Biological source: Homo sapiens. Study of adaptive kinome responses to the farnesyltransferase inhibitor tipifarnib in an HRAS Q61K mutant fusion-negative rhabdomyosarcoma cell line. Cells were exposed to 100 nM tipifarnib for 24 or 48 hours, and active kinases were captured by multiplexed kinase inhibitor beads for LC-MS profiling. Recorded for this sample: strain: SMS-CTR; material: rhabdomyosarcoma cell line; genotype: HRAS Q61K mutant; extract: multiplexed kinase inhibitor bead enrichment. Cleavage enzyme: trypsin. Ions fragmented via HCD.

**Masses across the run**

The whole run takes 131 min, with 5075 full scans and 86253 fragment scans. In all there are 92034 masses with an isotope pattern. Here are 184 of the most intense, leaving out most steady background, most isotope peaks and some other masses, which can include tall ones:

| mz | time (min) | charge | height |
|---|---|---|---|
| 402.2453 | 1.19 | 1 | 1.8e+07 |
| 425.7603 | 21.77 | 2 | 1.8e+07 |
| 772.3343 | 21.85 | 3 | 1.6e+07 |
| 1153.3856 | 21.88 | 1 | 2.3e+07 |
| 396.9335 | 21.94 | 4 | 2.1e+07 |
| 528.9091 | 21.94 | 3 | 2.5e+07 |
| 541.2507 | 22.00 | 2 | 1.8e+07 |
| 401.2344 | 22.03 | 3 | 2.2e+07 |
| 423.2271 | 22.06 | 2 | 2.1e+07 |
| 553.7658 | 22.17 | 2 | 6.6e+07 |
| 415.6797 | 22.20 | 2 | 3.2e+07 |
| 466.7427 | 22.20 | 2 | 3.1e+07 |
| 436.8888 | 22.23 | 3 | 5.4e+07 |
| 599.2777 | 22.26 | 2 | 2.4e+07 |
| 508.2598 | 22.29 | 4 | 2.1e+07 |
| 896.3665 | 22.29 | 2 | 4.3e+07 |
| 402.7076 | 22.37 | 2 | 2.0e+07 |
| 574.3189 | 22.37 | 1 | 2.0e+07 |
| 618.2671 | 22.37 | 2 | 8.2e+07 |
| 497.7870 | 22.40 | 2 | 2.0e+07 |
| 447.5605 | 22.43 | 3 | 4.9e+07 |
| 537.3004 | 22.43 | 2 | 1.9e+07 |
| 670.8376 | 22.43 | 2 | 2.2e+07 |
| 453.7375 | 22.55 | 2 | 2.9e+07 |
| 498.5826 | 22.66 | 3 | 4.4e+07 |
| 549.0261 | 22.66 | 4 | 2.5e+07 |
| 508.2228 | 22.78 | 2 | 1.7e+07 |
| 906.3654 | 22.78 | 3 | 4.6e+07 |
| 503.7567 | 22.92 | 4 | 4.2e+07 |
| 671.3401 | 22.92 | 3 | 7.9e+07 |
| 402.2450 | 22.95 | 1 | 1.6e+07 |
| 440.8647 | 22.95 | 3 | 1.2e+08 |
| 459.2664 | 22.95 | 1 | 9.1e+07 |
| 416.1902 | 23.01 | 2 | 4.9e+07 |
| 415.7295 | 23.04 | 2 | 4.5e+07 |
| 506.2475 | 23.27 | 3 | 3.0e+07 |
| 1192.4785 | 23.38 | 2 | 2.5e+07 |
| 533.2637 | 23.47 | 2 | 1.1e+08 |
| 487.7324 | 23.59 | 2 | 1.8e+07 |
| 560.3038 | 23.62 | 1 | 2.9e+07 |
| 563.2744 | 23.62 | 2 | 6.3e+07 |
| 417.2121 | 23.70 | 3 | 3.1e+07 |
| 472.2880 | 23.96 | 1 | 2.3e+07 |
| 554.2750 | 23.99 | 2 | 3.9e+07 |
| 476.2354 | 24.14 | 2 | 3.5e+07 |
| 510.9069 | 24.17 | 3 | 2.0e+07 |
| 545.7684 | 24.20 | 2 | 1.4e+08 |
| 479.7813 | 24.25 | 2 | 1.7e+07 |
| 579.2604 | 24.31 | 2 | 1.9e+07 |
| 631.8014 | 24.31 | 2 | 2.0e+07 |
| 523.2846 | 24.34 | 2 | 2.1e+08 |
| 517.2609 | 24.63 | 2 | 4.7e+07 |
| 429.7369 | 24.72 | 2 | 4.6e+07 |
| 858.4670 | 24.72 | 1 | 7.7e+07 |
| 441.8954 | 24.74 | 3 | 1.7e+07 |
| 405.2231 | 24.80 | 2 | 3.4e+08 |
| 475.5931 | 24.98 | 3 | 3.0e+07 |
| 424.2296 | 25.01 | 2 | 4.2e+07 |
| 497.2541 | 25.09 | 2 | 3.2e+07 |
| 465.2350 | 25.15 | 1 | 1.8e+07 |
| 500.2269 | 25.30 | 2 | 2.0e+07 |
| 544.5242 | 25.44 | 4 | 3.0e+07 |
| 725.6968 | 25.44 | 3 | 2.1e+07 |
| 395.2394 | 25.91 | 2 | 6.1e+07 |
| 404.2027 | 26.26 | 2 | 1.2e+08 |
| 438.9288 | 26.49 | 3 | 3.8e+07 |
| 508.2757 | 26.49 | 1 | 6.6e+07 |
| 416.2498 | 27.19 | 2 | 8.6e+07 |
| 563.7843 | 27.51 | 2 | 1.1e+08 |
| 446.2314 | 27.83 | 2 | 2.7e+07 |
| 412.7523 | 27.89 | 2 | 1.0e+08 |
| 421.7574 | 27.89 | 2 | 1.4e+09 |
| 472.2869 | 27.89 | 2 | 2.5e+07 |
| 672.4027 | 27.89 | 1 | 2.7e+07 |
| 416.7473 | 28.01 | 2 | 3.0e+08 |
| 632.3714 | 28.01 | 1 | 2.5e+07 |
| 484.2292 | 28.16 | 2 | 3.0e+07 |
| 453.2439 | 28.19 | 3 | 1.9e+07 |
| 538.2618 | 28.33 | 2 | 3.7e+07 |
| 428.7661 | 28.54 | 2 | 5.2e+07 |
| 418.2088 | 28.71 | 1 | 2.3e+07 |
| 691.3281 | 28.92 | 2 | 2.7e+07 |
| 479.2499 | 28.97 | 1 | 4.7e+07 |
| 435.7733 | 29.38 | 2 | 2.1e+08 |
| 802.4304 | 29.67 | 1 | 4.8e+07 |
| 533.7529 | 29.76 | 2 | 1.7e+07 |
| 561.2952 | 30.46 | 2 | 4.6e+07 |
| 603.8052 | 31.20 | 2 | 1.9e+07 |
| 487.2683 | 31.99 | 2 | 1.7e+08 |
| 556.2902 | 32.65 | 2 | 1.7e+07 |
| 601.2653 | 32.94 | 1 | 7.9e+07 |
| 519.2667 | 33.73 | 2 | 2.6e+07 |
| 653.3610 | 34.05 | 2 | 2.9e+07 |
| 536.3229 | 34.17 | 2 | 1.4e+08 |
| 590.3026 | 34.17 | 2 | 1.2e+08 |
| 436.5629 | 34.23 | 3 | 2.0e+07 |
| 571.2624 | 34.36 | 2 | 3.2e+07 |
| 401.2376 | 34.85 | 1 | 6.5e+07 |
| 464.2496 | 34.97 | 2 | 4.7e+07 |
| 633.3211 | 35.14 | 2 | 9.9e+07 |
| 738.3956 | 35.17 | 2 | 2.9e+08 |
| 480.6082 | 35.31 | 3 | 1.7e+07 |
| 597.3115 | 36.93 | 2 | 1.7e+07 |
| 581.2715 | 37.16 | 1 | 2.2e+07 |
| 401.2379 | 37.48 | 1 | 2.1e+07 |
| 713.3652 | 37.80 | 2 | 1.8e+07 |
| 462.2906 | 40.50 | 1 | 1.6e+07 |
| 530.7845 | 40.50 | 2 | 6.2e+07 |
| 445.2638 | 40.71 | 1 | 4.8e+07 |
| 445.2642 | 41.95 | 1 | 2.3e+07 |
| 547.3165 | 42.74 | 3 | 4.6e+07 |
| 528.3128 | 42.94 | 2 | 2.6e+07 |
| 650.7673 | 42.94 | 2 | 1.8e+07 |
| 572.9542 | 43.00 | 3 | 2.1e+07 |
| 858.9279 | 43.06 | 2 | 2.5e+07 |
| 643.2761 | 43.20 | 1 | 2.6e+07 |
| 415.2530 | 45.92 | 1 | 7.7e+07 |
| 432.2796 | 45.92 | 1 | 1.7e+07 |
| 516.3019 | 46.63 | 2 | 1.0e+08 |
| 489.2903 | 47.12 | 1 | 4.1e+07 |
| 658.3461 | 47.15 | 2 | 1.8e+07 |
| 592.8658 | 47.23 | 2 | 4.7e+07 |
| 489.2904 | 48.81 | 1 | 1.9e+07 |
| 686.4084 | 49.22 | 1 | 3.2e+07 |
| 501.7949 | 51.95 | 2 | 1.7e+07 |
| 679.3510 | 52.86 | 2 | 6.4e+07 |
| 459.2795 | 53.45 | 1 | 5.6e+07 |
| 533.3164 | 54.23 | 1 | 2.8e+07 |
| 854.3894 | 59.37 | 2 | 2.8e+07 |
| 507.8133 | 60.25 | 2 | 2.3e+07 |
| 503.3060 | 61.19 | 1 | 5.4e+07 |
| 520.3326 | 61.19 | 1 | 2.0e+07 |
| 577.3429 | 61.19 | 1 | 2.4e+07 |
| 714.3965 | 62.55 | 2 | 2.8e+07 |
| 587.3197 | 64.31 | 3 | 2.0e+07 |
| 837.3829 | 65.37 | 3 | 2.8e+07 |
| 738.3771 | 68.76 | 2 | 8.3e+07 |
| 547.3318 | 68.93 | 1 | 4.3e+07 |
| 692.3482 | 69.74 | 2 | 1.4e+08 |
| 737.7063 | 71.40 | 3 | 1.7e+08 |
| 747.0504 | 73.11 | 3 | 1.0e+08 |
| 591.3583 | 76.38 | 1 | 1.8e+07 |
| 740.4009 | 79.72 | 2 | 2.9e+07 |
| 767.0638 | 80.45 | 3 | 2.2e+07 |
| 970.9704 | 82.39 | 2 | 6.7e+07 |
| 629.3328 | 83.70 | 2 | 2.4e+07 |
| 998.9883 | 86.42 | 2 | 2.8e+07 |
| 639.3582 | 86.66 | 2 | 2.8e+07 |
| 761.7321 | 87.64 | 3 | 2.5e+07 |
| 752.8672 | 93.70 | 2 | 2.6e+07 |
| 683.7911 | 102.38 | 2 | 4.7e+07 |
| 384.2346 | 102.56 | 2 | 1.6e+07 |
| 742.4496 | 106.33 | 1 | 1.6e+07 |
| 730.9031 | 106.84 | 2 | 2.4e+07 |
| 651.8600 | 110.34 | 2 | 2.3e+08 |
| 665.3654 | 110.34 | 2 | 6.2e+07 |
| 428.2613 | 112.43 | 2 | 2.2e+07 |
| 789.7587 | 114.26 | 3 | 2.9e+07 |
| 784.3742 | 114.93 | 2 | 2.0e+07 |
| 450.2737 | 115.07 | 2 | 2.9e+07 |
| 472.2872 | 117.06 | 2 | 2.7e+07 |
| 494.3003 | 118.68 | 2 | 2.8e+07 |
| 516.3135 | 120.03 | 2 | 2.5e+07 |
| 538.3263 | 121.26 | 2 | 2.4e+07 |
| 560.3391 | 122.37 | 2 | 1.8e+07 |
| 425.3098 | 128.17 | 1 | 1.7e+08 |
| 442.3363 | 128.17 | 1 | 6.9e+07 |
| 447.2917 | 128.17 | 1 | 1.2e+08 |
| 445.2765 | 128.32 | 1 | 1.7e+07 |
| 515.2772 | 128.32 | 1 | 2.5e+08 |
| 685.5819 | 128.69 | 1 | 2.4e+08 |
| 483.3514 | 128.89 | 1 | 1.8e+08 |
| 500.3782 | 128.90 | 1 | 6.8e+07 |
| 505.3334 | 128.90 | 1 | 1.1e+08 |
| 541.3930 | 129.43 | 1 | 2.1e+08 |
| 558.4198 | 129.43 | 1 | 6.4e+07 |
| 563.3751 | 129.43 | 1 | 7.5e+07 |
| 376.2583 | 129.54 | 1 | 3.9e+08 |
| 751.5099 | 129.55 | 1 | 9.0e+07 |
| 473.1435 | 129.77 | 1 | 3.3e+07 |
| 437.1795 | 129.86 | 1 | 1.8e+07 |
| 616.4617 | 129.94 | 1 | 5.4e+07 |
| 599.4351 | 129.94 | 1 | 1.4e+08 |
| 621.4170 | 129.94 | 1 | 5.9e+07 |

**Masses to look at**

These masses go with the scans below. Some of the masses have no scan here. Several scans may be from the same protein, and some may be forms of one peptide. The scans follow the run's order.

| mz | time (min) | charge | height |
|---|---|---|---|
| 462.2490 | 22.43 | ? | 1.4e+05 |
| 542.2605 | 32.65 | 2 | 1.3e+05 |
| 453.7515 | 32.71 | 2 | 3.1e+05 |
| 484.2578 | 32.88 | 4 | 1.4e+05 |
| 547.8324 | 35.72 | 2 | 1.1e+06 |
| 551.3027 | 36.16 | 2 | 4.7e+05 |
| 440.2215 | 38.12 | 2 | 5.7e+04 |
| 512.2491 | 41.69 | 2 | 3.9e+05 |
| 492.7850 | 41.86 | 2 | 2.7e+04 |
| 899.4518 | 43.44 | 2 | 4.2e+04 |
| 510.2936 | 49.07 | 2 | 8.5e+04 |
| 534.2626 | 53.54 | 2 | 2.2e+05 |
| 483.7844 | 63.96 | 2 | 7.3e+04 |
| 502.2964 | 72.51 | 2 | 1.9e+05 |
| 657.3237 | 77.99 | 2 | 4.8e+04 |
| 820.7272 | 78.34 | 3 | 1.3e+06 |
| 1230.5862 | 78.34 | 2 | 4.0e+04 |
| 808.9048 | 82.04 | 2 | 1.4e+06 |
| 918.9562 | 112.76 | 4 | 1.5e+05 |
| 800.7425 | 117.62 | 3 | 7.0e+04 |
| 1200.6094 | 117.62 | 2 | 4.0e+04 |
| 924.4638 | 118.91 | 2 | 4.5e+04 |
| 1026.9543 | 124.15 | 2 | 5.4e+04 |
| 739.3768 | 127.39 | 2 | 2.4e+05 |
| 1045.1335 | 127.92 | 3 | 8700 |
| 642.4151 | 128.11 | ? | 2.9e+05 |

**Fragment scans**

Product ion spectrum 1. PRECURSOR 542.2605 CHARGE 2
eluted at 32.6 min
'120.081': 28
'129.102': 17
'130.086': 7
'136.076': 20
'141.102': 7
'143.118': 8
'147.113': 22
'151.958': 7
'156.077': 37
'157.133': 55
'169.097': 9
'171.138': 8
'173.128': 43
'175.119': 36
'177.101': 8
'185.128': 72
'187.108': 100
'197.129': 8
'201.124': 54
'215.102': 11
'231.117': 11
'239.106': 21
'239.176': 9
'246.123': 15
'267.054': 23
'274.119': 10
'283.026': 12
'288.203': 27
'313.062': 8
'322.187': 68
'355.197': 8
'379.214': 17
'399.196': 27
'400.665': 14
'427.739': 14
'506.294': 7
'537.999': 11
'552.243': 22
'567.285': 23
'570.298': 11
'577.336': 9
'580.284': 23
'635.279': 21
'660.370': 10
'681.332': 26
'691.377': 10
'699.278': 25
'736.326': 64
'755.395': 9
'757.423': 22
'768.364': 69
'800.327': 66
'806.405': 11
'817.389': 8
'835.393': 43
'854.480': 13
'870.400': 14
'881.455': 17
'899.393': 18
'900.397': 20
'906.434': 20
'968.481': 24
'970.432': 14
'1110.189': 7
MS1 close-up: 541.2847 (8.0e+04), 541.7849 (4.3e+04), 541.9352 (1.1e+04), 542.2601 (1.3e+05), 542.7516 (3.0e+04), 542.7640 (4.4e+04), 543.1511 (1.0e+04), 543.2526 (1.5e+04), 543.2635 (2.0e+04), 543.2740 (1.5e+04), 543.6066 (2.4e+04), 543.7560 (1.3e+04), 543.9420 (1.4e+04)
Possible sequences: {"LAVTM[Oxidation]DDFR": "99%"}
Source protein: Transitional endoplasmic reticulum ATPase (VCP, P55072)
Explained peaks: 175.119: y1 +R, 322.187: y2 +F, 552.243: y4 +DD, 699.278: y5 +M[Oxidation], 800.327: y6 +T, 400.665: y6^2+, 899.393: y7 +V, 970.432: y8 +A, 185.128: b2 +LA, 635.279: y5-CH4SO, 736.326: y6-CH4SO, 835.393: y7-CH4SO, 906.434: y8-CH4SO, 157.133: a2, 120.081: immonium F, 900.397: y7 M+1

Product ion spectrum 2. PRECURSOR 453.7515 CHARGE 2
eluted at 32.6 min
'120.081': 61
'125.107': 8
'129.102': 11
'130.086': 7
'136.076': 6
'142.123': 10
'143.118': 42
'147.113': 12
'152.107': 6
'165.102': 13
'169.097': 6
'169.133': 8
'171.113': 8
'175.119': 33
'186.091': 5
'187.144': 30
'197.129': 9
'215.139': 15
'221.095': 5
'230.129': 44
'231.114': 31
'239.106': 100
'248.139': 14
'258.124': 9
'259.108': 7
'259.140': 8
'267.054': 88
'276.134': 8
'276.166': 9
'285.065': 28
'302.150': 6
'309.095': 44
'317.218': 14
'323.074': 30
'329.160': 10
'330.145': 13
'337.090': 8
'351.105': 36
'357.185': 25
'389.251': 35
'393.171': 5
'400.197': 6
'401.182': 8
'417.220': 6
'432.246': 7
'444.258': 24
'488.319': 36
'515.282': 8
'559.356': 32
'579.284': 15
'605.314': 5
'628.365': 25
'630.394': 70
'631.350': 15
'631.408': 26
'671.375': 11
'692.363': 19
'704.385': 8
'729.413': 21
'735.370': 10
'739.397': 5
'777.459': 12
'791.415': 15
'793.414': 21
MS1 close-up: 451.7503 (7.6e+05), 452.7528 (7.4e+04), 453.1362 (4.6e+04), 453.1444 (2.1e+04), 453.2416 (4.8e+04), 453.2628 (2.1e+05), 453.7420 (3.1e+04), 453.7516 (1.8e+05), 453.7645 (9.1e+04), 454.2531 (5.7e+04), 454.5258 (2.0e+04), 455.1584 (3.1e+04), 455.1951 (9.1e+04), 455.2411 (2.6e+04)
Possible sequences: {"LTLM[Oxidation]DGLK": "90%"}
Source protein: Transitional endoplasmic reticulum ATPase (VCP, P55072)
Explained peaks: 147.113: y1 +K, 317.218: y3 +GL, 432.246: y4 +D, 579.284: y5 +M[Oxidation], 692.363: y6 +L, 793.414: y7 +T, 215.139: b2 +LT, 129.102: y1-H2O, 130.086: y1-NH3, 515.282: y5-CH4SO, 628.365: y6-CH4SO, 729.413: y7-CH4SO, 197.129: b2-H2O, 187.144: a2

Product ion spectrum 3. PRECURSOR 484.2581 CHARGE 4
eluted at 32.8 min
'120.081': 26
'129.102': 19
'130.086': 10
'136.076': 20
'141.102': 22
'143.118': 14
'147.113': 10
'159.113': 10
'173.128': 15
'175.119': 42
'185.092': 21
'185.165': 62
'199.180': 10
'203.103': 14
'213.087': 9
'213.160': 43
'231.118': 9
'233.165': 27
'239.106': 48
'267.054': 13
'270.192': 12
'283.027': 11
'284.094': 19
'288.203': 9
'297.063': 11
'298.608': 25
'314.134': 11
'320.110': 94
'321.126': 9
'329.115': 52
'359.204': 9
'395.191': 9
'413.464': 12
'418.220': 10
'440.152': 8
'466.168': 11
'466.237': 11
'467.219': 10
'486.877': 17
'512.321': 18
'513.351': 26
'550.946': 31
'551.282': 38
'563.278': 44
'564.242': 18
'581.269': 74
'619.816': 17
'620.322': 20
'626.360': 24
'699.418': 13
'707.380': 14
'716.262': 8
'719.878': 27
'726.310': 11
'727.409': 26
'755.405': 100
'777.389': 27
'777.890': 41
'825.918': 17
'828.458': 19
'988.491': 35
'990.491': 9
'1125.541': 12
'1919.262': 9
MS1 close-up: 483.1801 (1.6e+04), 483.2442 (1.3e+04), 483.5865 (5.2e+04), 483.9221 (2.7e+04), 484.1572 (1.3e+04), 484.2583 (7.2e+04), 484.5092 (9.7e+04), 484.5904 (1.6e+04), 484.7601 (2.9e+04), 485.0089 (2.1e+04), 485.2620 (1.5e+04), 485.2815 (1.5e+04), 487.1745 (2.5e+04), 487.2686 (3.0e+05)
Possible sequences: {"IVAPDTVIHC[Carbamidomethyl]EGEPIKR": "98%"}
Source protein: Transitional endoplasmic reticulum ATPase (VCP, P55072)
Explained peaks: 175.119: y1 +R, 513.351: y4 +PIK, 699.418: y6 +GE, 828.458: y7 +E, 988.491: y8 +C[Carbamidomethyl], 1125.541: y9 +H, 563.278: y9^2+, 619.816: y10^2+ +I, 719.878: y12^2+ +TV, 777.389: y13^2+ +D, 825.918: y14^2+ +P, 550.946: y14^3+, 413.464: y14^4+, 213.160: b2 +IV, 185.165: a2, 314.134: internal-PDT, 551.282: y14^3+ M+1, 620.322: y10^2+ M+1, 777.890: y13^2+ M+1

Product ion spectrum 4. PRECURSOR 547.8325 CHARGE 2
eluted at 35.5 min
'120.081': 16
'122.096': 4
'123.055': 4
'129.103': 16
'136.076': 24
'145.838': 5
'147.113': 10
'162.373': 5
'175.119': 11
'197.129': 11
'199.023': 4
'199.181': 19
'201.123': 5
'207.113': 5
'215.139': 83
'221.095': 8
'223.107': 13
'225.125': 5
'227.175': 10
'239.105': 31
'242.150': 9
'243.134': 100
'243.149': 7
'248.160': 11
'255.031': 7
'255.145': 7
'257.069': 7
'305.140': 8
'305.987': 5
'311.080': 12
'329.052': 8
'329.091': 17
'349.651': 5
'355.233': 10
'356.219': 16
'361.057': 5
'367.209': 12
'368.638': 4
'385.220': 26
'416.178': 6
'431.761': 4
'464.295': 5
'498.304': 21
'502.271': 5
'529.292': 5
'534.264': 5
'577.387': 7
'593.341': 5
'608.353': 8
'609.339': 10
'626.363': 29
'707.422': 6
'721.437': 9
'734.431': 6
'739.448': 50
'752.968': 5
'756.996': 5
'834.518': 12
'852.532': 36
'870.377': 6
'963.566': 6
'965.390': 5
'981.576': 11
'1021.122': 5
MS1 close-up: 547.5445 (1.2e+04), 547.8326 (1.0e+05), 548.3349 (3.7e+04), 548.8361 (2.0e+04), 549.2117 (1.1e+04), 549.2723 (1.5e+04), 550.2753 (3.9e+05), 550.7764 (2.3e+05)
Possible sequences: {"LEILQIHTK": "99%"}
Source protein: Transitional endoplasmic reticulum ATPase (VCP, P55072)
Explained peaks: 147.113: y1 +K, 248.160: y2 +T, 385.220: y3 +H, 498.304: y4 +I, 626.363: y5 +Q, 739.448: y6 +L, 852.532: y7 +I, 981.576: y8 +E, 243.134: b2 +LE, 356.219: b3 +I, 129.103: y1-H2O, 367.209: y3-H2O, 608.353: y5-H2O, 609.339: y5-NH3, 721.437: y6-H2O, 834.518: y7-H2O, 963.566: y8-H2O, 225.125: b2-H2O, 215.139: a2, 199.181: internal-IL-CO, 227.175: internal-IL, 242.150: internal-LQ, 355.233: internal-ILQ

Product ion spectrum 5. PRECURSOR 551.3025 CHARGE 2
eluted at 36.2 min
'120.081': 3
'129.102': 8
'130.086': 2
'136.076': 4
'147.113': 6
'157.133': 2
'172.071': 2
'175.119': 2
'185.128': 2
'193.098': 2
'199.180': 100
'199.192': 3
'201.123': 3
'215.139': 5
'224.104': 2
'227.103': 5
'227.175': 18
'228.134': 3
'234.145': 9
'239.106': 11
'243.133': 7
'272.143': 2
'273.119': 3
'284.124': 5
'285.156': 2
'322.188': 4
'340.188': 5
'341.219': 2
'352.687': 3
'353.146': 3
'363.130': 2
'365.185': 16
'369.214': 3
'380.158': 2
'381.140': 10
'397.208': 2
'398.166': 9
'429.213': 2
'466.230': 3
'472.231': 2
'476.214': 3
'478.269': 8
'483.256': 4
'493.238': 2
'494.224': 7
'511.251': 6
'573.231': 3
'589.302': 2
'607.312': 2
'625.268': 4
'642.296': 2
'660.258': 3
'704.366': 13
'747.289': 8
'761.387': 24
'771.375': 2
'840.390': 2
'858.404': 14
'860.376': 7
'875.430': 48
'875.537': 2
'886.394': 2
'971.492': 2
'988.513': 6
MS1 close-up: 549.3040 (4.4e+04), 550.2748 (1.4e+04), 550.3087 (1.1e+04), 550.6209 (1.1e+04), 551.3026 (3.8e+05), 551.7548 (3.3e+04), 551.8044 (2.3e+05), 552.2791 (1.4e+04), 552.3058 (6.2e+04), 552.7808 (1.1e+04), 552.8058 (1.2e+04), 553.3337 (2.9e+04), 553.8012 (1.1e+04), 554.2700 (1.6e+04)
Possible sequences: {"LINGPEIMSK": "99%"}
Source protein: Transitional endoplasmic reticulum ATPase (VCP, P55072)
Explained peaks: 147.113: y1 +K, 234.145: y2 +S, 365.185: y3 +M, 478.269: y4 +I, 607.312: y5 +E, 704.366: y6 +P, 352.687: y6^2+, 761.387: y7 +G, 875.430: y8 +N, 988.513: y9 +I, 227.175: b2 +LI, 341.219: b3 +N, 129.102: y1-H2O, 130.086: y1-NH3, 589.302: y5-H2O, 858.404: y8-NH3, 429.213: y8-H2O^2+, 971.492: y9-NH3, 199.180: a2, 172.071: internal-NG, 215.139: internal-EI-CO, 227.103: internal-PE, 228.134: internal-IN, 243.133: internal-EI, 284.124: internal-GPE, 285.156: internal-ING, 340.188: internal-PEI, 397.208: internal-GPEI, 398.166: internal-NGPE

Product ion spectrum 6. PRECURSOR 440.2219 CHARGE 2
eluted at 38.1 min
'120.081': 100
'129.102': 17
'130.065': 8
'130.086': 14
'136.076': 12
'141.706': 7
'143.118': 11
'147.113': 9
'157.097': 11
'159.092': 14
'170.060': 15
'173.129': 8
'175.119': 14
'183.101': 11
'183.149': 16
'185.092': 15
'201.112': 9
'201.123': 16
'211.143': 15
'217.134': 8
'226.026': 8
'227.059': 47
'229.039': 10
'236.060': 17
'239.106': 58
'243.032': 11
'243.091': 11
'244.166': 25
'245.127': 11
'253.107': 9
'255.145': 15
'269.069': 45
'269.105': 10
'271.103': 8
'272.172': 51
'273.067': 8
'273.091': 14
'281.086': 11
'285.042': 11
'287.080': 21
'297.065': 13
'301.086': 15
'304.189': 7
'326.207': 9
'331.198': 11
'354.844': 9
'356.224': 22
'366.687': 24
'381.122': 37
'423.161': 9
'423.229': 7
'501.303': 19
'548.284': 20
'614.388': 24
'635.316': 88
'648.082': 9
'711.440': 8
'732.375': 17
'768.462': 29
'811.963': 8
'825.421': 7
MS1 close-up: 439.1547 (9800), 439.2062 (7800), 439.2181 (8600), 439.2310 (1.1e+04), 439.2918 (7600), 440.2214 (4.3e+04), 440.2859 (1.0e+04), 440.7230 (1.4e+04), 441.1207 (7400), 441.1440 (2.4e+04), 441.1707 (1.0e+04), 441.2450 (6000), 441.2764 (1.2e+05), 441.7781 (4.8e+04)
Possible sequences: {"FPSFEPR": "95%"}
Source protein: Membrane-associated tyrosine- and threonine-specific cdc2-inhibitory kinase (PKMYT1, Q99640)
Explained peaks: 175.119: y1 +R, 272.172: y2 +P, 548.284: y4 +FE, 635.316: y5 +S, 732.375: y6 +P, 366.687: y6^2+, 245.127: b2 +FP, 255.145: y2-NH3, 217.134: a2, 120.081: immonium F

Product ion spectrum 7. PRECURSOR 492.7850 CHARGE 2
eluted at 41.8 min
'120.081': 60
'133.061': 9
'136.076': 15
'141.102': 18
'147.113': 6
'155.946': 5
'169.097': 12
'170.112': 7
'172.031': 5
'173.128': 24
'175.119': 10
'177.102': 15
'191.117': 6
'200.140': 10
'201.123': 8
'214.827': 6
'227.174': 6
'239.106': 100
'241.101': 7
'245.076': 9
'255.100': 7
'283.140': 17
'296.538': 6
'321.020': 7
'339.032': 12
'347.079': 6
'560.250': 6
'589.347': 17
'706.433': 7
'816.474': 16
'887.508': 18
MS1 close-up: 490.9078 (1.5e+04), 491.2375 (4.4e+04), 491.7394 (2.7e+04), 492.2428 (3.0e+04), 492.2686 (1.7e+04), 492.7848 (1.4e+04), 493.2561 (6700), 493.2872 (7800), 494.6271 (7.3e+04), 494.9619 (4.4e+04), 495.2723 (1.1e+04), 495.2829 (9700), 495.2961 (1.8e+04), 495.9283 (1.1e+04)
Possible sequences: {"PANIFLGPR": "99%"}
Source protein: Membrane-associated tyrosine- and threonine-specific cdc2-inhibitory kinase (PKMYT1, Q99640)
Explained peaks: 175.119: y1 +R, 589.347: y5, 816.474: y7 +NI, 887.508: y8 +A, 169.097: b2 +PA, 283.140: b3 +N, 141.102: a2, 120.081: immonium F

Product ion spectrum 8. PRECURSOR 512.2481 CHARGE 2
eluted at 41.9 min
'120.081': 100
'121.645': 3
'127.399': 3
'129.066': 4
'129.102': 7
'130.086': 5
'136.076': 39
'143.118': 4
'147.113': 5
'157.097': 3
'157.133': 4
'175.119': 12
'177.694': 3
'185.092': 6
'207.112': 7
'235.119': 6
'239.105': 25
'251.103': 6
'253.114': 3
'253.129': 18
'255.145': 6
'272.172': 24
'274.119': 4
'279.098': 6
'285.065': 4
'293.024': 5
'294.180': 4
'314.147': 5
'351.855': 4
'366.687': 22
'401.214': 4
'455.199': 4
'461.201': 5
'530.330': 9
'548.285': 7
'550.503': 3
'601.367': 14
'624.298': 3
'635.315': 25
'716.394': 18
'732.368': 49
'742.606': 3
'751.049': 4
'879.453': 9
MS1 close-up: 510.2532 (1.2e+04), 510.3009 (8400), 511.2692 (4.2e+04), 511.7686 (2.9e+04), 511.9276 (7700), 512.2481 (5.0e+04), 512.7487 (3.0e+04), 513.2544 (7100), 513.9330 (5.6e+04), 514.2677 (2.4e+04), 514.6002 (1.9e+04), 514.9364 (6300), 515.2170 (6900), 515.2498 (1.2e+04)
Compared with scan 6, this peptide measures about 144.05 Da heavier. The peaks in common include that scan's y1, y2, y4, y5, y6 and y6^2+.
Possible sequences: {"GSFPSFEPR": "99%"}
Source protein: Membrane-associated tyrosine- and threonine-specific cdc2-inhibitory kinase (PKMYT1, Q99640)
Explained peaks: 175.119: y1 +R, 272.172: y2 +P, 401.214: y3 +E, 548.285: y4 +F, 635.315: y5 +S, 732.368: y6 +P, 366.687: y6^2+, 255.145: y2-NH3, 274.119: b3-H2O, 157.097: internal-PS-CO, 185.092: internal-PS, 461.201: internal-PSFE, 120.081: immonium F

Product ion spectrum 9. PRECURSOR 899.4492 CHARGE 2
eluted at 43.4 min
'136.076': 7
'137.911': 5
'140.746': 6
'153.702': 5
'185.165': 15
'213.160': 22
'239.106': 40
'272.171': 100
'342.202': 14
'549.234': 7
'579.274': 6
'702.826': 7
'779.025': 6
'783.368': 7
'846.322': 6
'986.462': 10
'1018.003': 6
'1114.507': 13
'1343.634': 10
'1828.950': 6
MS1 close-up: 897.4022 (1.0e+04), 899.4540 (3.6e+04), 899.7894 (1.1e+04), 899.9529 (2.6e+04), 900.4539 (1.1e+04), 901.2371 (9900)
Possible sequences: {"LVELGTAGAGEVQEGDPR": "90%"}
Source protein: Membrane-associated tyrosine- and threonine-specific cdc2-inhibitory kinase (PKMYT1, Q99640)
Explained peaks: 272.171: y2 +PR, 986.462: y9, 1114.507: y11 +GA, 1343.634: y14 +GTA, 213.160: b2 +LV, 342.202: b3 +E, 783.368: y7-NH3, 185.165: a2

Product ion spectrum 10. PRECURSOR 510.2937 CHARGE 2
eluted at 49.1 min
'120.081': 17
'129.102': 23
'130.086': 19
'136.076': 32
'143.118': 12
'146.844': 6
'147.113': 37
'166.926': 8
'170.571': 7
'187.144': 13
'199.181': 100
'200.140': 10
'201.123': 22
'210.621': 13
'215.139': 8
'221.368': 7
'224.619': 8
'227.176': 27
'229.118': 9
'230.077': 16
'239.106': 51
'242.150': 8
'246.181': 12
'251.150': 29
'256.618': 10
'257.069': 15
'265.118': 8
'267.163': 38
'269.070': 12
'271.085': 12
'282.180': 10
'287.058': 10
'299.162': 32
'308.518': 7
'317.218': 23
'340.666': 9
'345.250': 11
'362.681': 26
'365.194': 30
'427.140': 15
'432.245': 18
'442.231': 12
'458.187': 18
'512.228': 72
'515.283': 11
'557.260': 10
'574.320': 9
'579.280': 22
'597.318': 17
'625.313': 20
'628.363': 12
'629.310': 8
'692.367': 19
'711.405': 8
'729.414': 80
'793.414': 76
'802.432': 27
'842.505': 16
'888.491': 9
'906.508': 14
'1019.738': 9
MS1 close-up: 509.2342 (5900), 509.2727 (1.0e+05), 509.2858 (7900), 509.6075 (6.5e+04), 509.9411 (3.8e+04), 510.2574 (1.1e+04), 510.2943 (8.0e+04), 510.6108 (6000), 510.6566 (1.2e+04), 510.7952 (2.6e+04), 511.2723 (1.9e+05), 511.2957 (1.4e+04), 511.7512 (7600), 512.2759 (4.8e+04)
Relative to scan 2, this peptide measures about 113.08 Da heavier. Shared peaks include that scan's y1, y3, y4, y5, y6 and y7.
Possible sequences: {"LLTLM[Oxidation]DGLK": "99%"}
Source protein: Transitional endoplasmic reticulum ATPase (VCP, P55072)
Explained peaks: 147.113: y1 +K, 317.218: y3 +GL, 432.245: y4 +D, 579.280: y5 +M[Oxidation], 692.367: y6 +L, 793.414: y7 +T, 906.508: y8 +L, 227.176: b2 +LL, 129.102: y1-H2O, 130.086: y1-NH3, 515.283: y5-CH4SO, 628.363: y6-CH4SO, 729.414: y7-CH4SO, 842.505: y8-CH4SO, 888.491: y8-H2O, 199.181: a2

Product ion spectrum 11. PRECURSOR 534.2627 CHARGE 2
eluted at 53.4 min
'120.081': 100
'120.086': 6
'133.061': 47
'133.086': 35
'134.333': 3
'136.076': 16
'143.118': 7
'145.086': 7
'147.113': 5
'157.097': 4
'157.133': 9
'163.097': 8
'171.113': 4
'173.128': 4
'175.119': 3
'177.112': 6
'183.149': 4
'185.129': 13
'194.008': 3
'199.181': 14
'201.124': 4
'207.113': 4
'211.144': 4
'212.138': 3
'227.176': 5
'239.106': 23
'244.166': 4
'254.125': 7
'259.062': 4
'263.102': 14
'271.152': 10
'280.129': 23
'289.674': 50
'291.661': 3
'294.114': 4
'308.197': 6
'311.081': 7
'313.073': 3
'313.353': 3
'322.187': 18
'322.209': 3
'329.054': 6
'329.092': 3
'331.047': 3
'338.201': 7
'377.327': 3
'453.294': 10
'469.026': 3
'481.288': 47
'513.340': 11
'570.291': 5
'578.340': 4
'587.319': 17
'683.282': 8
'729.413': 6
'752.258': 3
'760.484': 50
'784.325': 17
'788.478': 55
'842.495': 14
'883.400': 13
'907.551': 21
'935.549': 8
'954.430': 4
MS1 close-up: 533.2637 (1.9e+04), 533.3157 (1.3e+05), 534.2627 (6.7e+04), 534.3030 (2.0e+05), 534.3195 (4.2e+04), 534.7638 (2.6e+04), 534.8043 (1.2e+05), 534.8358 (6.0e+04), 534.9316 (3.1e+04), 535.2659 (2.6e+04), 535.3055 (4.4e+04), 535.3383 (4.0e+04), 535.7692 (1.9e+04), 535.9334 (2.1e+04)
Compared with scan 1, the neutral mass is about 16.00 Da lighter. Shared peaks include that scan's b2, y1 and y2. Moved by the same mass: that scan's y5 to 683.282, y6 to 784.325, y7 to 883.400, y8 to 954.430.
Possible sequences: {"LAVTMDDFR": "85%"}
Source protein: Transitional endoplasmic reticulum ATPase (VCP, P55072)
Explained peaks: 175.119: y1 +R, 322.187: y2 +F, 683.282: y5 +MDD, 784.325: y6 +T, 883.400: y7 +V, 954.430: y8 +A, 185.129: b2 +LA, 157.133: a2, 120.081: immonium F

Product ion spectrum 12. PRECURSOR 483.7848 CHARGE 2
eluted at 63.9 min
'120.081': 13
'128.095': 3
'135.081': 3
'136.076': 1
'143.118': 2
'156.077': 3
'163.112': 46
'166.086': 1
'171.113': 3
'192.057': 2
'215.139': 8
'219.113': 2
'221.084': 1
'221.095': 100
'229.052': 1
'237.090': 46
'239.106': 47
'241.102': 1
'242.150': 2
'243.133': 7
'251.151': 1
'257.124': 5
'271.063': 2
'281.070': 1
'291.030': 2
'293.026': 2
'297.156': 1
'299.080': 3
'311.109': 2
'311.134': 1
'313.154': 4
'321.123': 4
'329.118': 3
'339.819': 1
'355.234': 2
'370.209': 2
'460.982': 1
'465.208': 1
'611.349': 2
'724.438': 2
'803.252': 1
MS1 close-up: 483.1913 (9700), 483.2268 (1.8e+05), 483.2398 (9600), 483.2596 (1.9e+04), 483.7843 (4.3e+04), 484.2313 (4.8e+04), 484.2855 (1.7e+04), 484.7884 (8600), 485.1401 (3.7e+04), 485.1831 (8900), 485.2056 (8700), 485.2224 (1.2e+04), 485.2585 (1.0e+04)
Possible sequences: {"LEILQIHT": "50%"}
Source protein: Transitional endoplasmic reticulum ATPase (VCP, P55072), if the peptide is right
Explained peaks: 257.124: y2 +HT, 370.209: y3 +I, 611.349: y5 +LQ, 724.438: y6 +I, 243.133: b2 +LE, 215.139: a2

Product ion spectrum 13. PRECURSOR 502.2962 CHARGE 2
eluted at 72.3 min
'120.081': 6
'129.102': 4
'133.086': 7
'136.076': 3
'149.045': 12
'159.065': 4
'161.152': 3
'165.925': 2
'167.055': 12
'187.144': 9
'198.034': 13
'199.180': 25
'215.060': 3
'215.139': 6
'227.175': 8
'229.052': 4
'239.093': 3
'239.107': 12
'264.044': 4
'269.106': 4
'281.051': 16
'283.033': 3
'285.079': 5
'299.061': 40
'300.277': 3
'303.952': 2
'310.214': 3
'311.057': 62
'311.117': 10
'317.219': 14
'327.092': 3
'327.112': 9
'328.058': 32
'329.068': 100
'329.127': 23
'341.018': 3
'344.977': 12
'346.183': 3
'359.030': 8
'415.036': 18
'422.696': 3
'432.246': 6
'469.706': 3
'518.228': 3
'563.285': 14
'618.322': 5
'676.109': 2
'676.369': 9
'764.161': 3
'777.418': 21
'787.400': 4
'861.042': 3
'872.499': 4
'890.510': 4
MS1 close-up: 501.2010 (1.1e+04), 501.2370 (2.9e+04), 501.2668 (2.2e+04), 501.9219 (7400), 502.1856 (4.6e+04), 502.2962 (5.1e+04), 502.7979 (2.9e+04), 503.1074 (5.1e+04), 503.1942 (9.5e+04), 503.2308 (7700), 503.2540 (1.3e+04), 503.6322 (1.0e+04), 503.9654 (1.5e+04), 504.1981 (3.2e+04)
Relative to scan 10, the neutral mass is about 16.00 Da lighter. The peaks in common include that scan's b2, y3 and y4. Moved by the same mass: that scan's y5 to 563.285, y6 to 676.369, y7 to 777.418, y8 to 890.510.
Possible sequences: {"LLTLMDGLK": "99%"}
Source protein: Transitional endoplasmic reticulum ATPase (VCP, P55072)
Explained peaks: 317.219: y3 +GLK, 432.246: y4 +D, 563.285: y5 +M, 676.369: y6 +L, 777.418: y7 +T, 890.510: y8 +L, 227.175: b2 +LL, 129.102: y1-H2O, 872.499: y8-H2O, 310.214: b3-H2O, 199.180: a2

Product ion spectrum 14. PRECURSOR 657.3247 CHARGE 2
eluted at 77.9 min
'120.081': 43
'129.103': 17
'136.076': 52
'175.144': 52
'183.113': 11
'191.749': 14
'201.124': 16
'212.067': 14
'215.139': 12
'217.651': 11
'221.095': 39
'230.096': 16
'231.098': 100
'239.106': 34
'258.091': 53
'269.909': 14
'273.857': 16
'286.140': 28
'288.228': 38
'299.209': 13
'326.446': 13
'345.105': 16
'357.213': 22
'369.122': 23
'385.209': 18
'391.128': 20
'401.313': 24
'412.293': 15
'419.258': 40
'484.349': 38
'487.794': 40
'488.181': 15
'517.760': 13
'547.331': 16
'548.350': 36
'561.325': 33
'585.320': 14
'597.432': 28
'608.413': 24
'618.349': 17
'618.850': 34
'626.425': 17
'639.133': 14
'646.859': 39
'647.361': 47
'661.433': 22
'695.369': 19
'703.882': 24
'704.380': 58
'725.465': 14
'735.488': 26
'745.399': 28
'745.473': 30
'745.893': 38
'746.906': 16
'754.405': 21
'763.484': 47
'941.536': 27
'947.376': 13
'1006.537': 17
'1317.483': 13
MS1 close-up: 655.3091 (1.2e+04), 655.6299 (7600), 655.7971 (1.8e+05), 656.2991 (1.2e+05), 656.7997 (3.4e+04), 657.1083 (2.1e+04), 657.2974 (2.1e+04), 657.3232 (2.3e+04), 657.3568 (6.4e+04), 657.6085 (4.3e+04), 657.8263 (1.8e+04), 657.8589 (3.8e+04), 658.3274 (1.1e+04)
Possible sequences: {"LGDVISIQPC[Carbamidomethyl]PD": "85%"}
Source protein: Transitional endoplasmic reticulum ATPase (VCP, P55072)
Explained peaks: 231.098: y2 +PD, 391.128: y3 +C[Carbamidomethyl], 488.181: y4 +P, 286.140: b3 +LGD, 385.209: b4 +V, 585.320: b6 +IS, 357.213: a4

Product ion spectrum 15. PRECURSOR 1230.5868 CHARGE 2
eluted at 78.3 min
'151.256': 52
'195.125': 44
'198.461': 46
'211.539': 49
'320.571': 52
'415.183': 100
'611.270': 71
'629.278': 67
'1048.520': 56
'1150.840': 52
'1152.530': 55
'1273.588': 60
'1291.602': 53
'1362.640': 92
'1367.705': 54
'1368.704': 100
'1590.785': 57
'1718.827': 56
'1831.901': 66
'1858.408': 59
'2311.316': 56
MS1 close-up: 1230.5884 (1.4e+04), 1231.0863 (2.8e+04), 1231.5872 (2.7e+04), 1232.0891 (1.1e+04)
Possible sequences: {"LADDVDLEQVANETHGHVGADLAA": "90%"}
Source protein: Transitional endoplasmic reticulum ATPase (VCP, P55072)
Explained peaks: 1048.520: y11, 1291.602: y13 +NE, 1362.640: y14 +A, 1831.901: y18, 415.183: b4, 629.278: b6 +VD, 1273.588: y13-H2O, 611.270: b6-H2O

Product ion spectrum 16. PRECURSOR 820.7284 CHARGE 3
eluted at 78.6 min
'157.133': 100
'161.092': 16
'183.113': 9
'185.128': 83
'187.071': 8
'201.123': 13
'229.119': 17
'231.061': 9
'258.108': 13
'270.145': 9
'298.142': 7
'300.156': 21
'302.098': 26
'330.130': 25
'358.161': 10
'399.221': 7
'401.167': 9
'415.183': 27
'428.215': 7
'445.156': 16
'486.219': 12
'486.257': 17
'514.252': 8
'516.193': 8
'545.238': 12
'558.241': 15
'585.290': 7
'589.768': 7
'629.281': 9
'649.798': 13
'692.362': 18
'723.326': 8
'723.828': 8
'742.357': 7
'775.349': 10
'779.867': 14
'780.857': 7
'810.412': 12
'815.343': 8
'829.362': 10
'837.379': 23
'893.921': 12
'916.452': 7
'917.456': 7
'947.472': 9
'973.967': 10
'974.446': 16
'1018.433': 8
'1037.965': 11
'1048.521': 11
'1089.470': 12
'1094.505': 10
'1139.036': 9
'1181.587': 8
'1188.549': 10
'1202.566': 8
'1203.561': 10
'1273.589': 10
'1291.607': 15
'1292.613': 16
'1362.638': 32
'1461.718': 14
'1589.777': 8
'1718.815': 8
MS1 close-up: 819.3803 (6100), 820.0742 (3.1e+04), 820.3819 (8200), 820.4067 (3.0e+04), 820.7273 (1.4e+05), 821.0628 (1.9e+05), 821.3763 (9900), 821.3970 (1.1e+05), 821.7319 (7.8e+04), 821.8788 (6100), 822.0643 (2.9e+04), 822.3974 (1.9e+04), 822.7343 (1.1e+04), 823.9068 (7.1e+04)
The same neutral mass as scan 15, in a different charge state and at about the same time. Recurring here: scan 15's b4, b6, y11, y13 and y14.
Possible sequences: {"LADDVDLEQVANETHGHVGADLAA": "99%"}
Source protein: Transitional endoplasmic reticulum ATPase (VCP, P55072)
Explained peaks: 161.092: y2 +AA, 810.412: y9, 947.472: y10 +H, 1048.521: y11 +T, 1291.607: y13 +NE, 1362.638: y14 +A, 1461.718: y15 +V, 1589.777: y16 +Q, 1718.815: y17 +E, 916.452: y18^2+ +L, 973.967: y19^2+ +D, 185.128: b2 +LA, 300.156: b3 +D, 415.183: b4 +D, 514.252: b5 +V, 629.281: b6 +D, 742.357: b7 +L, 1273.589: y13-H2O, 157.133: a2, 486.257: a5, 187.071: internal-AD, 201.123: internal-DL-CO, 229.119: internal-DL, 231.061: internal-DD, 258.108: internal-EQ, 302.098: internal-ADD, 330.130: internal-DDV, 358.161: internal-DLE, 401.167: internal-ADDV, 428.215: internal-EQVA, 445.156: internal-DDVD, 486.219: internal-DLEQ, 1292.613: y13 M+1

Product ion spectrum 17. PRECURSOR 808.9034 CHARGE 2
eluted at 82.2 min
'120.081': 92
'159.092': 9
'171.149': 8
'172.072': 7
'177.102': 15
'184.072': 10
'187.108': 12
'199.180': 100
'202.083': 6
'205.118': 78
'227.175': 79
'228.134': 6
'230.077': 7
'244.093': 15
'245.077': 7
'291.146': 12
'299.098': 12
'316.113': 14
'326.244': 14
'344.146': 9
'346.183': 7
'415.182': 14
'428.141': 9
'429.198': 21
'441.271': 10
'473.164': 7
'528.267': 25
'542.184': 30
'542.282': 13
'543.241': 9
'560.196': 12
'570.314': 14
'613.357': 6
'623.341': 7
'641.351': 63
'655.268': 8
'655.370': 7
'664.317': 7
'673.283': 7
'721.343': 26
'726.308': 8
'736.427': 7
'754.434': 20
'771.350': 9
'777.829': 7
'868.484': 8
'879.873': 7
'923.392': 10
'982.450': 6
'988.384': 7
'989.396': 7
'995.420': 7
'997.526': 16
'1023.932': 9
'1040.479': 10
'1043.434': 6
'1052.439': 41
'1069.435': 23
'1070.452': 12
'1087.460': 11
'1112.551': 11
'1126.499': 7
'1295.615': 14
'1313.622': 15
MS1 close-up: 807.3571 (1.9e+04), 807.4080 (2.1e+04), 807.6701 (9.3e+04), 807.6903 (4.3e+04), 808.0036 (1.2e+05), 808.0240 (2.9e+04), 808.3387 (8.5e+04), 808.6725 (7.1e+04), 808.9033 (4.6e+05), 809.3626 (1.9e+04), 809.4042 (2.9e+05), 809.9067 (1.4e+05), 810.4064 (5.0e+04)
Possible sequences: {"LIVDEAINEDNSVVS": "99%"}
Source protein: Transitional endoplasmic reticulum ATPase (VCP, P55072)
Explained peaks: 205.118: y2 +VS, 227.175: b2 +LI, 326.244: b3 +V, 441.271: b4 +D, 570.314: b5 +E, 641.351: b6 +A, 754.434: b7 +I, 868.484: b8 +N, 997.526: b9 +E, 1112.551: b10 +D, 1313.622: b12 +NS, 187.108: y2-H2O, 623.341: b6-H2O, 736.427: b7-H2O, 1295.615: b12-H2O, 199.180: a2, 613.357: a6, 184.072: internal-NS-H2O, 202.083: internal-NS, 228.134: internal-IN, 230.077: internal-DN, 244.093: internal-NE, 245.077: internal-DE, 316.113: internal-DEA, 344.146: internal-VDE, 415.182: internal-VDEA, 429.198: internal-DEAI, 473.164: internal-NEDN

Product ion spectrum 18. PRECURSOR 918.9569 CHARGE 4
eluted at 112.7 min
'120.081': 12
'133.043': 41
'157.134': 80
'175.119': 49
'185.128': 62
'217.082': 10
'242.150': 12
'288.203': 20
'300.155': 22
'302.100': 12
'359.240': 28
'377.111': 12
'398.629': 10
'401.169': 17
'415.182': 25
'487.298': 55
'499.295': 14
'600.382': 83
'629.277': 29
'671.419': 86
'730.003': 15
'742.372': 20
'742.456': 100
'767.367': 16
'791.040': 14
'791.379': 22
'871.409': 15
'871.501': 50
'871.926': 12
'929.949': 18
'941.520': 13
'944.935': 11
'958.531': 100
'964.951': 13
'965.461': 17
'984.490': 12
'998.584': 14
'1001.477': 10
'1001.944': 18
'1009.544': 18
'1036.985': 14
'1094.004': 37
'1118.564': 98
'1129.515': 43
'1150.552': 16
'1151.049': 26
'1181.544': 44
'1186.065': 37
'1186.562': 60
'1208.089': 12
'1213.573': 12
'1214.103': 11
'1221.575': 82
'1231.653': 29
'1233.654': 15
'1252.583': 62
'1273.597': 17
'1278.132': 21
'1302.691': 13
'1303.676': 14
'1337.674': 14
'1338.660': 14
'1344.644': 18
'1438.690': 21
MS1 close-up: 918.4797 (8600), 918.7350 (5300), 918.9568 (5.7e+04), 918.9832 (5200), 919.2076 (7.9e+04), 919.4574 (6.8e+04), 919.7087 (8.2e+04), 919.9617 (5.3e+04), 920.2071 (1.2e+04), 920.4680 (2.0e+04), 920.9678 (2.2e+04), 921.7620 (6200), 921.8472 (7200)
Relative to scan 16, this peptide measures about 1212.64 Da heavier. Shared peaks include that scan's b2, b3, b4, b6 and b7.
Possible sequences: {"LADDVDLEQVANETHGHVGADLAALC[Carbamidomethyl]SEAALQAIR": "99%"}
Source protein: Transitional endoplasmic reticulum ATPase (VCP, P55072)
Explained peaks: 175.119: y1 +R, 288.203: y2 +I, 359.240: y3 +A, 487.298: y4 +Q, 600.382: y5 +L, 671.419: y6 +A, 742.456: y7 +A, 871.501: y8 +E, 958.531: y9 +S, 1118.564: y10 +C[Carbamidomethyl], 1231.653: y11 +L, 1302.691: y12 +A, 1337.674: y26^2+, 185.128: b2 +LA, 300.155: b3 +D, 415.182: b4 +D, 629.277: b6 +VD, 742.372: b7 +L, 871.409: b8 +E, 1094.004: b21^2+, 1150.552: b22^2+ +L, 767.367: b22^3+, 1186.065: b23^2+ +A, 791.040: b23^3+, 1221.575: b24^2+ +A, 1278.132: b25^2+ +L, 1001.477: b29^3+, 941.520: y9-NH3, 157.134: a2, 217.082: internal-SE, 242.150: internal-LQ, 302.100: internal-ADD, 377.111: internal-C[Carbamidomethyl]SE, 401.169: internal-ADDV, 133.043: immonium C(cam), 791.379: b23^3+ M+1, 1151.049: b22^2+ M+1, 1186.562: b23^2+ M+1

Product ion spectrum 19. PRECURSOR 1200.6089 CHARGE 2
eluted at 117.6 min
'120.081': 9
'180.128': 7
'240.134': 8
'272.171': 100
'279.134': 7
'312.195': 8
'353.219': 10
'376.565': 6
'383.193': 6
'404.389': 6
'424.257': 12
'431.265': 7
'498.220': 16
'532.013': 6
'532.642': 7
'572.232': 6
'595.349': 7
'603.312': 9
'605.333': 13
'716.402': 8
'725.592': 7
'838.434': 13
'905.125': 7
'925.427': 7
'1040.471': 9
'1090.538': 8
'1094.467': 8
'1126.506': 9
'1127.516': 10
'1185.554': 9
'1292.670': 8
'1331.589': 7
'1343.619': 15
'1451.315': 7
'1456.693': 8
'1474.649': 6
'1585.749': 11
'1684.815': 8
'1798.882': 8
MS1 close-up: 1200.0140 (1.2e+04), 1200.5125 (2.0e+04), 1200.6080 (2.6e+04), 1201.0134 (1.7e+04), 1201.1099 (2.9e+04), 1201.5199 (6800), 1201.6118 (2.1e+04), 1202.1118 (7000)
Possible sequences: {"LGDFGLLVELGTAGAGEVQEGDPR": "90%"}
Source protein: Membrane-associated tyrosine- and threonine-specific cdc2-inhibitory kinase (PKMYT1, Q99640)
Explained peaks: 272.171: y2 +PR, 1185.554: y12, 1343.619: y14 +GT, 1456.693: y15 +L, 1585.749: y16 +E, 1684.815: y17 +V, 603.312: b6, 716.402: b7 +L, 1040.471: y10-NH3, 431.265: internal-FGLL, 120.081: immonium F

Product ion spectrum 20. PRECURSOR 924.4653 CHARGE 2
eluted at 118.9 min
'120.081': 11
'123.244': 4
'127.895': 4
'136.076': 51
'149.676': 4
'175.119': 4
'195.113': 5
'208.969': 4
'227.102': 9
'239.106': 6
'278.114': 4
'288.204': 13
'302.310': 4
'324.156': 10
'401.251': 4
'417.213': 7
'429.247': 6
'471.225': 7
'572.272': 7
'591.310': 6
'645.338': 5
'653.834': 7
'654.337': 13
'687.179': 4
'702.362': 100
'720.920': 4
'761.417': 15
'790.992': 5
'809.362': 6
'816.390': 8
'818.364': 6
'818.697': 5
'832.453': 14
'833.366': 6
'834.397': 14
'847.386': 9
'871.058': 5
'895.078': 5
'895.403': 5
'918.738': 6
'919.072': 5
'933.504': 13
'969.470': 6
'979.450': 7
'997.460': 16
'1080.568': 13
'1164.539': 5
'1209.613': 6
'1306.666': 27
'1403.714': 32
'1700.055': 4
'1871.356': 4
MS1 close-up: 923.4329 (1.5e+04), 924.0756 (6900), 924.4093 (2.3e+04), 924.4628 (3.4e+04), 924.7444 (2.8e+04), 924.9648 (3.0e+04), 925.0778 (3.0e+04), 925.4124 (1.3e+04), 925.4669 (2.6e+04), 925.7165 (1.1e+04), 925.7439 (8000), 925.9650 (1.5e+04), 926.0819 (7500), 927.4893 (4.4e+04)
Possible sequences: {"[Gln->pyro-Glu]-QGYLPPEFTAGLSSELR": "99%"}
Source protein: Membrane-associated tyrosine- and threonine-specific cdc2-inhibitory kinase (PKMYT1, Q99640)
Explained peaks: 175.119: y1 +R, 288.204: y2 +L, 591.310: y5 +SSE, 761.417: y7 +GL, 832.453: y8 +A, 933.504: y9 +T, 1080.568: y10 +F, 1209.613: y11 +E, 1306.666: y12 +P, 653.834: y12^2+, 1403.714: y13 +P, 702.362: y13^2+, 195.113: internal-PP, 227.102: internal-PE, 324.156: internal-PPE, 471.225: internal-PPEF, 572.272: internal-PPEFT, 120.081: immonium F, 136.076: immonium Y

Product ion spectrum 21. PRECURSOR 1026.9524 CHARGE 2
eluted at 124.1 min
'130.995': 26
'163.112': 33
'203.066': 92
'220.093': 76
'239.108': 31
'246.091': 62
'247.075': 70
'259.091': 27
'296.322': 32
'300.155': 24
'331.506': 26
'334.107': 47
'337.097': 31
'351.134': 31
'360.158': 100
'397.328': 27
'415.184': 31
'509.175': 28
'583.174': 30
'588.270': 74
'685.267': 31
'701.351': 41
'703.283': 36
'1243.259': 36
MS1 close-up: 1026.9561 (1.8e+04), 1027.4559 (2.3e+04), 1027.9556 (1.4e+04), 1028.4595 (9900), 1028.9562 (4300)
Possible sequences: {"MDLIDLEDETIDAEVMNS": "90%"}
Source protein: Transitional endoplasmic reticulum ATPase (VCP, P55072)
Explained peaks: 220.093: y2 +NS, 351.134: y3 +M, 247.075: b2 +MD, 360.158: b3 +L, 588.270: b5 +ID, 701.351: b6 +L, 203.066: y2-NH3, 334.107: y3-NH3, 246.091: internal-MN, 300.155: internal-IDA, 415.184: internal-DAEV

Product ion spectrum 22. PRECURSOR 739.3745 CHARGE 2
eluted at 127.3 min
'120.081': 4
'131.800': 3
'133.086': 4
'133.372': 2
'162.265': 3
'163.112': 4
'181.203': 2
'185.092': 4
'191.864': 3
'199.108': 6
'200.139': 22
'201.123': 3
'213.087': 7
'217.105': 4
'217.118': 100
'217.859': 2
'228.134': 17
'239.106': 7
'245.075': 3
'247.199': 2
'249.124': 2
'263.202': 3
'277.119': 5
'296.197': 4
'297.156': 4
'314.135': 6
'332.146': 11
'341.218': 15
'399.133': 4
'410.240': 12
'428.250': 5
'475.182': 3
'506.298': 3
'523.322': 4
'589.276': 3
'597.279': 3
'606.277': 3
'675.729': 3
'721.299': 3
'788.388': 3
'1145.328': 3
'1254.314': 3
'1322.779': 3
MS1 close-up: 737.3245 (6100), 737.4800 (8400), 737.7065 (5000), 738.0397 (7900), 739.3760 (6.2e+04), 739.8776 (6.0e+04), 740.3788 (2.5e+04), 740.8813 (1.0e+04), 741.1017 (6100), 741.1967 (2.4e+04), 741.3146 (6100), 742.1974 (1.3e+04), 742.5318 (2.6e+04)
Possible sequences: {"NLLSLFEDTLDPT": "90%"}
Source protein: Membrane-associated tyrosine- and threonine-specific cdc2-inhibitory kinase (PKMYT1, Q99640)
Explained peaks: 217.118: y2 +PT, 332.146: y3 +D, 228.134: b2 +NL, 341.218: b3 +L, 428.250: b4 +S, 199.108: y2-H2O, 314.135: y3-H2O, 410.240: b4-H2O, 523.322: b5-H2O, 200.139: a2, 185.092: internal-DP-CO, 201.123: internal-LS, 213.087: internal-DP, 245.075: internal-ED, 249.124: internal-FE-CO, 277.119: internal-FE, 120.081: immonium F

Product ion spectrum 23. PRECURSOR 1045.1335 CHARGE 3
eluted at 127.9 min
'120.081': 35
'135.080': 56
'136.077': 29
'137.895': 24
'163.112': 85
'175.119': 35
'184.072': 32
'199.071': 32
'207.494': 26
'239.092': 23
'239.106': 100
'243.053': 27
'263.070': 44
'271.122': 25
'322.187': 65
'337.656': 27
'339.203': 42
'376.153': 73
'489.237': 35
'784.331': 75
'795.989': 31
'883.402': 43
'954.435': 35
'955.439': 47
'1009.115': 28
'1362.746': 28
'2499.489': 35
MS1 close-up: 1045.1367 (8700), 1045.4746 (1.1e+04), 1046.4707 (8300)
Against scan 11, this peptide measures about 2065.87 Da heavier. Recurring here: scan 11's y1, y2, y6, y7 and y8.
Possible sequences: {"M[Oxidation]DLIDLEDETIDAEVM[Oxidation]NSLAVTMDDFR": "90%"}
Source protein: Transitional endoplasmic reticulum ATPase (VCP, P55072)
Explained peaks: 175.119: y1 +R, 322.187: y2 +F, 784.331: y6, 883.402: y7 +V, 954.435: y8 +A, 263.070: b2 +M[Oxidation]D, 376.153: b3 +L, 489.237: b4 +I, 199.071: b2-CH4SO, 120.081: immonium F

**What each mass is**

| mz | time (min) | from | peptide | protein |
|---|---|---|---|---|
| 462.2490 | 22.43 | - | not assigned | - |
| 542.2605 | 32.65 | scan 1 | LAVTM[Oxidation]DDFR | VCP |
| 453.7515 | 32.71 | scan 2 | LTLM[Oxidation]DGLK | VCP |
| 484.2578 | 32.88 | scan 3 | IVAPDTVIHC[Carbamidomethyl]EGEPIKR | VCP |
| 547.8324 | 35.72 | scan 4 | LEILQIHTK | VCP |
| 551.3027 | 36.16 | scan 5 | LINGPEIMSK | VCP |
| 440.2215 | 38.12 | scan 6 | FPSFEPR | PKMYT1 |
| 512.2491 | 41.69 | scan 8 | GSFPSFEPR | PKMYT1 |
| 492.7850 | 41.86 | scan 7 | PANIFLGPR | PKMYT1 |
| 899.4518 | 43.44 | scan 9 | LVELGTAGAGEVQEGDPR | PKMYT1 |
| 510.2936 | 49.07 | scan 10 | LLTLM[Oxidation]DGLK | VCP |
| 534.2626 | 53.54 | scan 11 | LAVTMDDFR | VCP |
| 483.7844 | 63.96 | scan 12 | LEILQIHT (only a guess) | VCP, if the peptide is right |
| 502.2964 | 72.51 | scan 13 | LLTLMDGLK | VCP |
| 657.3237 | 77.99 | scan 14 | LGDVISIQPC[Carbamidomethyl]PD | VCP |
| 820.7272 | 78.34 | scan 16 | LADDVDLEQVANETHGHVGADLAA | VCP |
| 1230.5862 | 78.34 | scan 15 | LADDVDLEQVANETHGHVGADLAA | VCP |
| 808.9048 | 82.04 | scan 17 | LIVDEAINEDNSVVS | VCP |
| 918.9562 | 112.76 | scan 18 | LADDVDLEQVANETHGHVGADLAALC[Carbamidomethyl]SEAALQAIR | VCP |
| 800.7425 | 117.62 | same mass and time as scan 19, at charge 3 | LGDFGLLVELGTAGAGEVQEGDPR | PKMYT1 |
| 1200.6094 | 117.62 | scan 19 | LGDFGLLVELGTAGAGEVQEGDPR | PKMYT1 |
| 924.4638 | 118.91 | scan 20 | [Gln->pyro-Glu]-QGYLPPEFTAGLSSELR | PKMYT1 |
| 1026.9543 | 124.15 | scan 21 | MDLIDLEDETIDAEVMNS | VCP |
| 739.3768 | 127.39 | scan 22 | NLLSLFEDTLDPT | PKMYT1 |
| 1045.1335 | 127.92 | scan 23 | M[Oxidation]DLIDLEDETIDAEVM[Oxidation]NSLAVTMDDFR | VCP |
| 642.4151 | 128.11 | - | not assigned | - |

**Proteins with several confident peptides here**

- Scans 1, 2, 3, 4, 5, 10, 11, 13, 14, 15, 16, 17, 18, 21 and 23: 12 peptides of Transitional endoplasmic reticulum ATPase (VCP, P55072). These scans cover residues 26-40, 96-107, 175-191, 268-277, 328-336, 378-386, 390-424 and 427-453 of its 806 residues. Scan 12 may belong here too.
- Scans 6, 7, 8, 9, 19, 20 and 22: 7 peptides of Membrane-associated tyrosine- and threonine-specific cdc2-inhibitory kinase (PKMYT1, Q99640). These scans cover residues 236-244, 249-272, 317-333 and 478-499 of its 499 residues.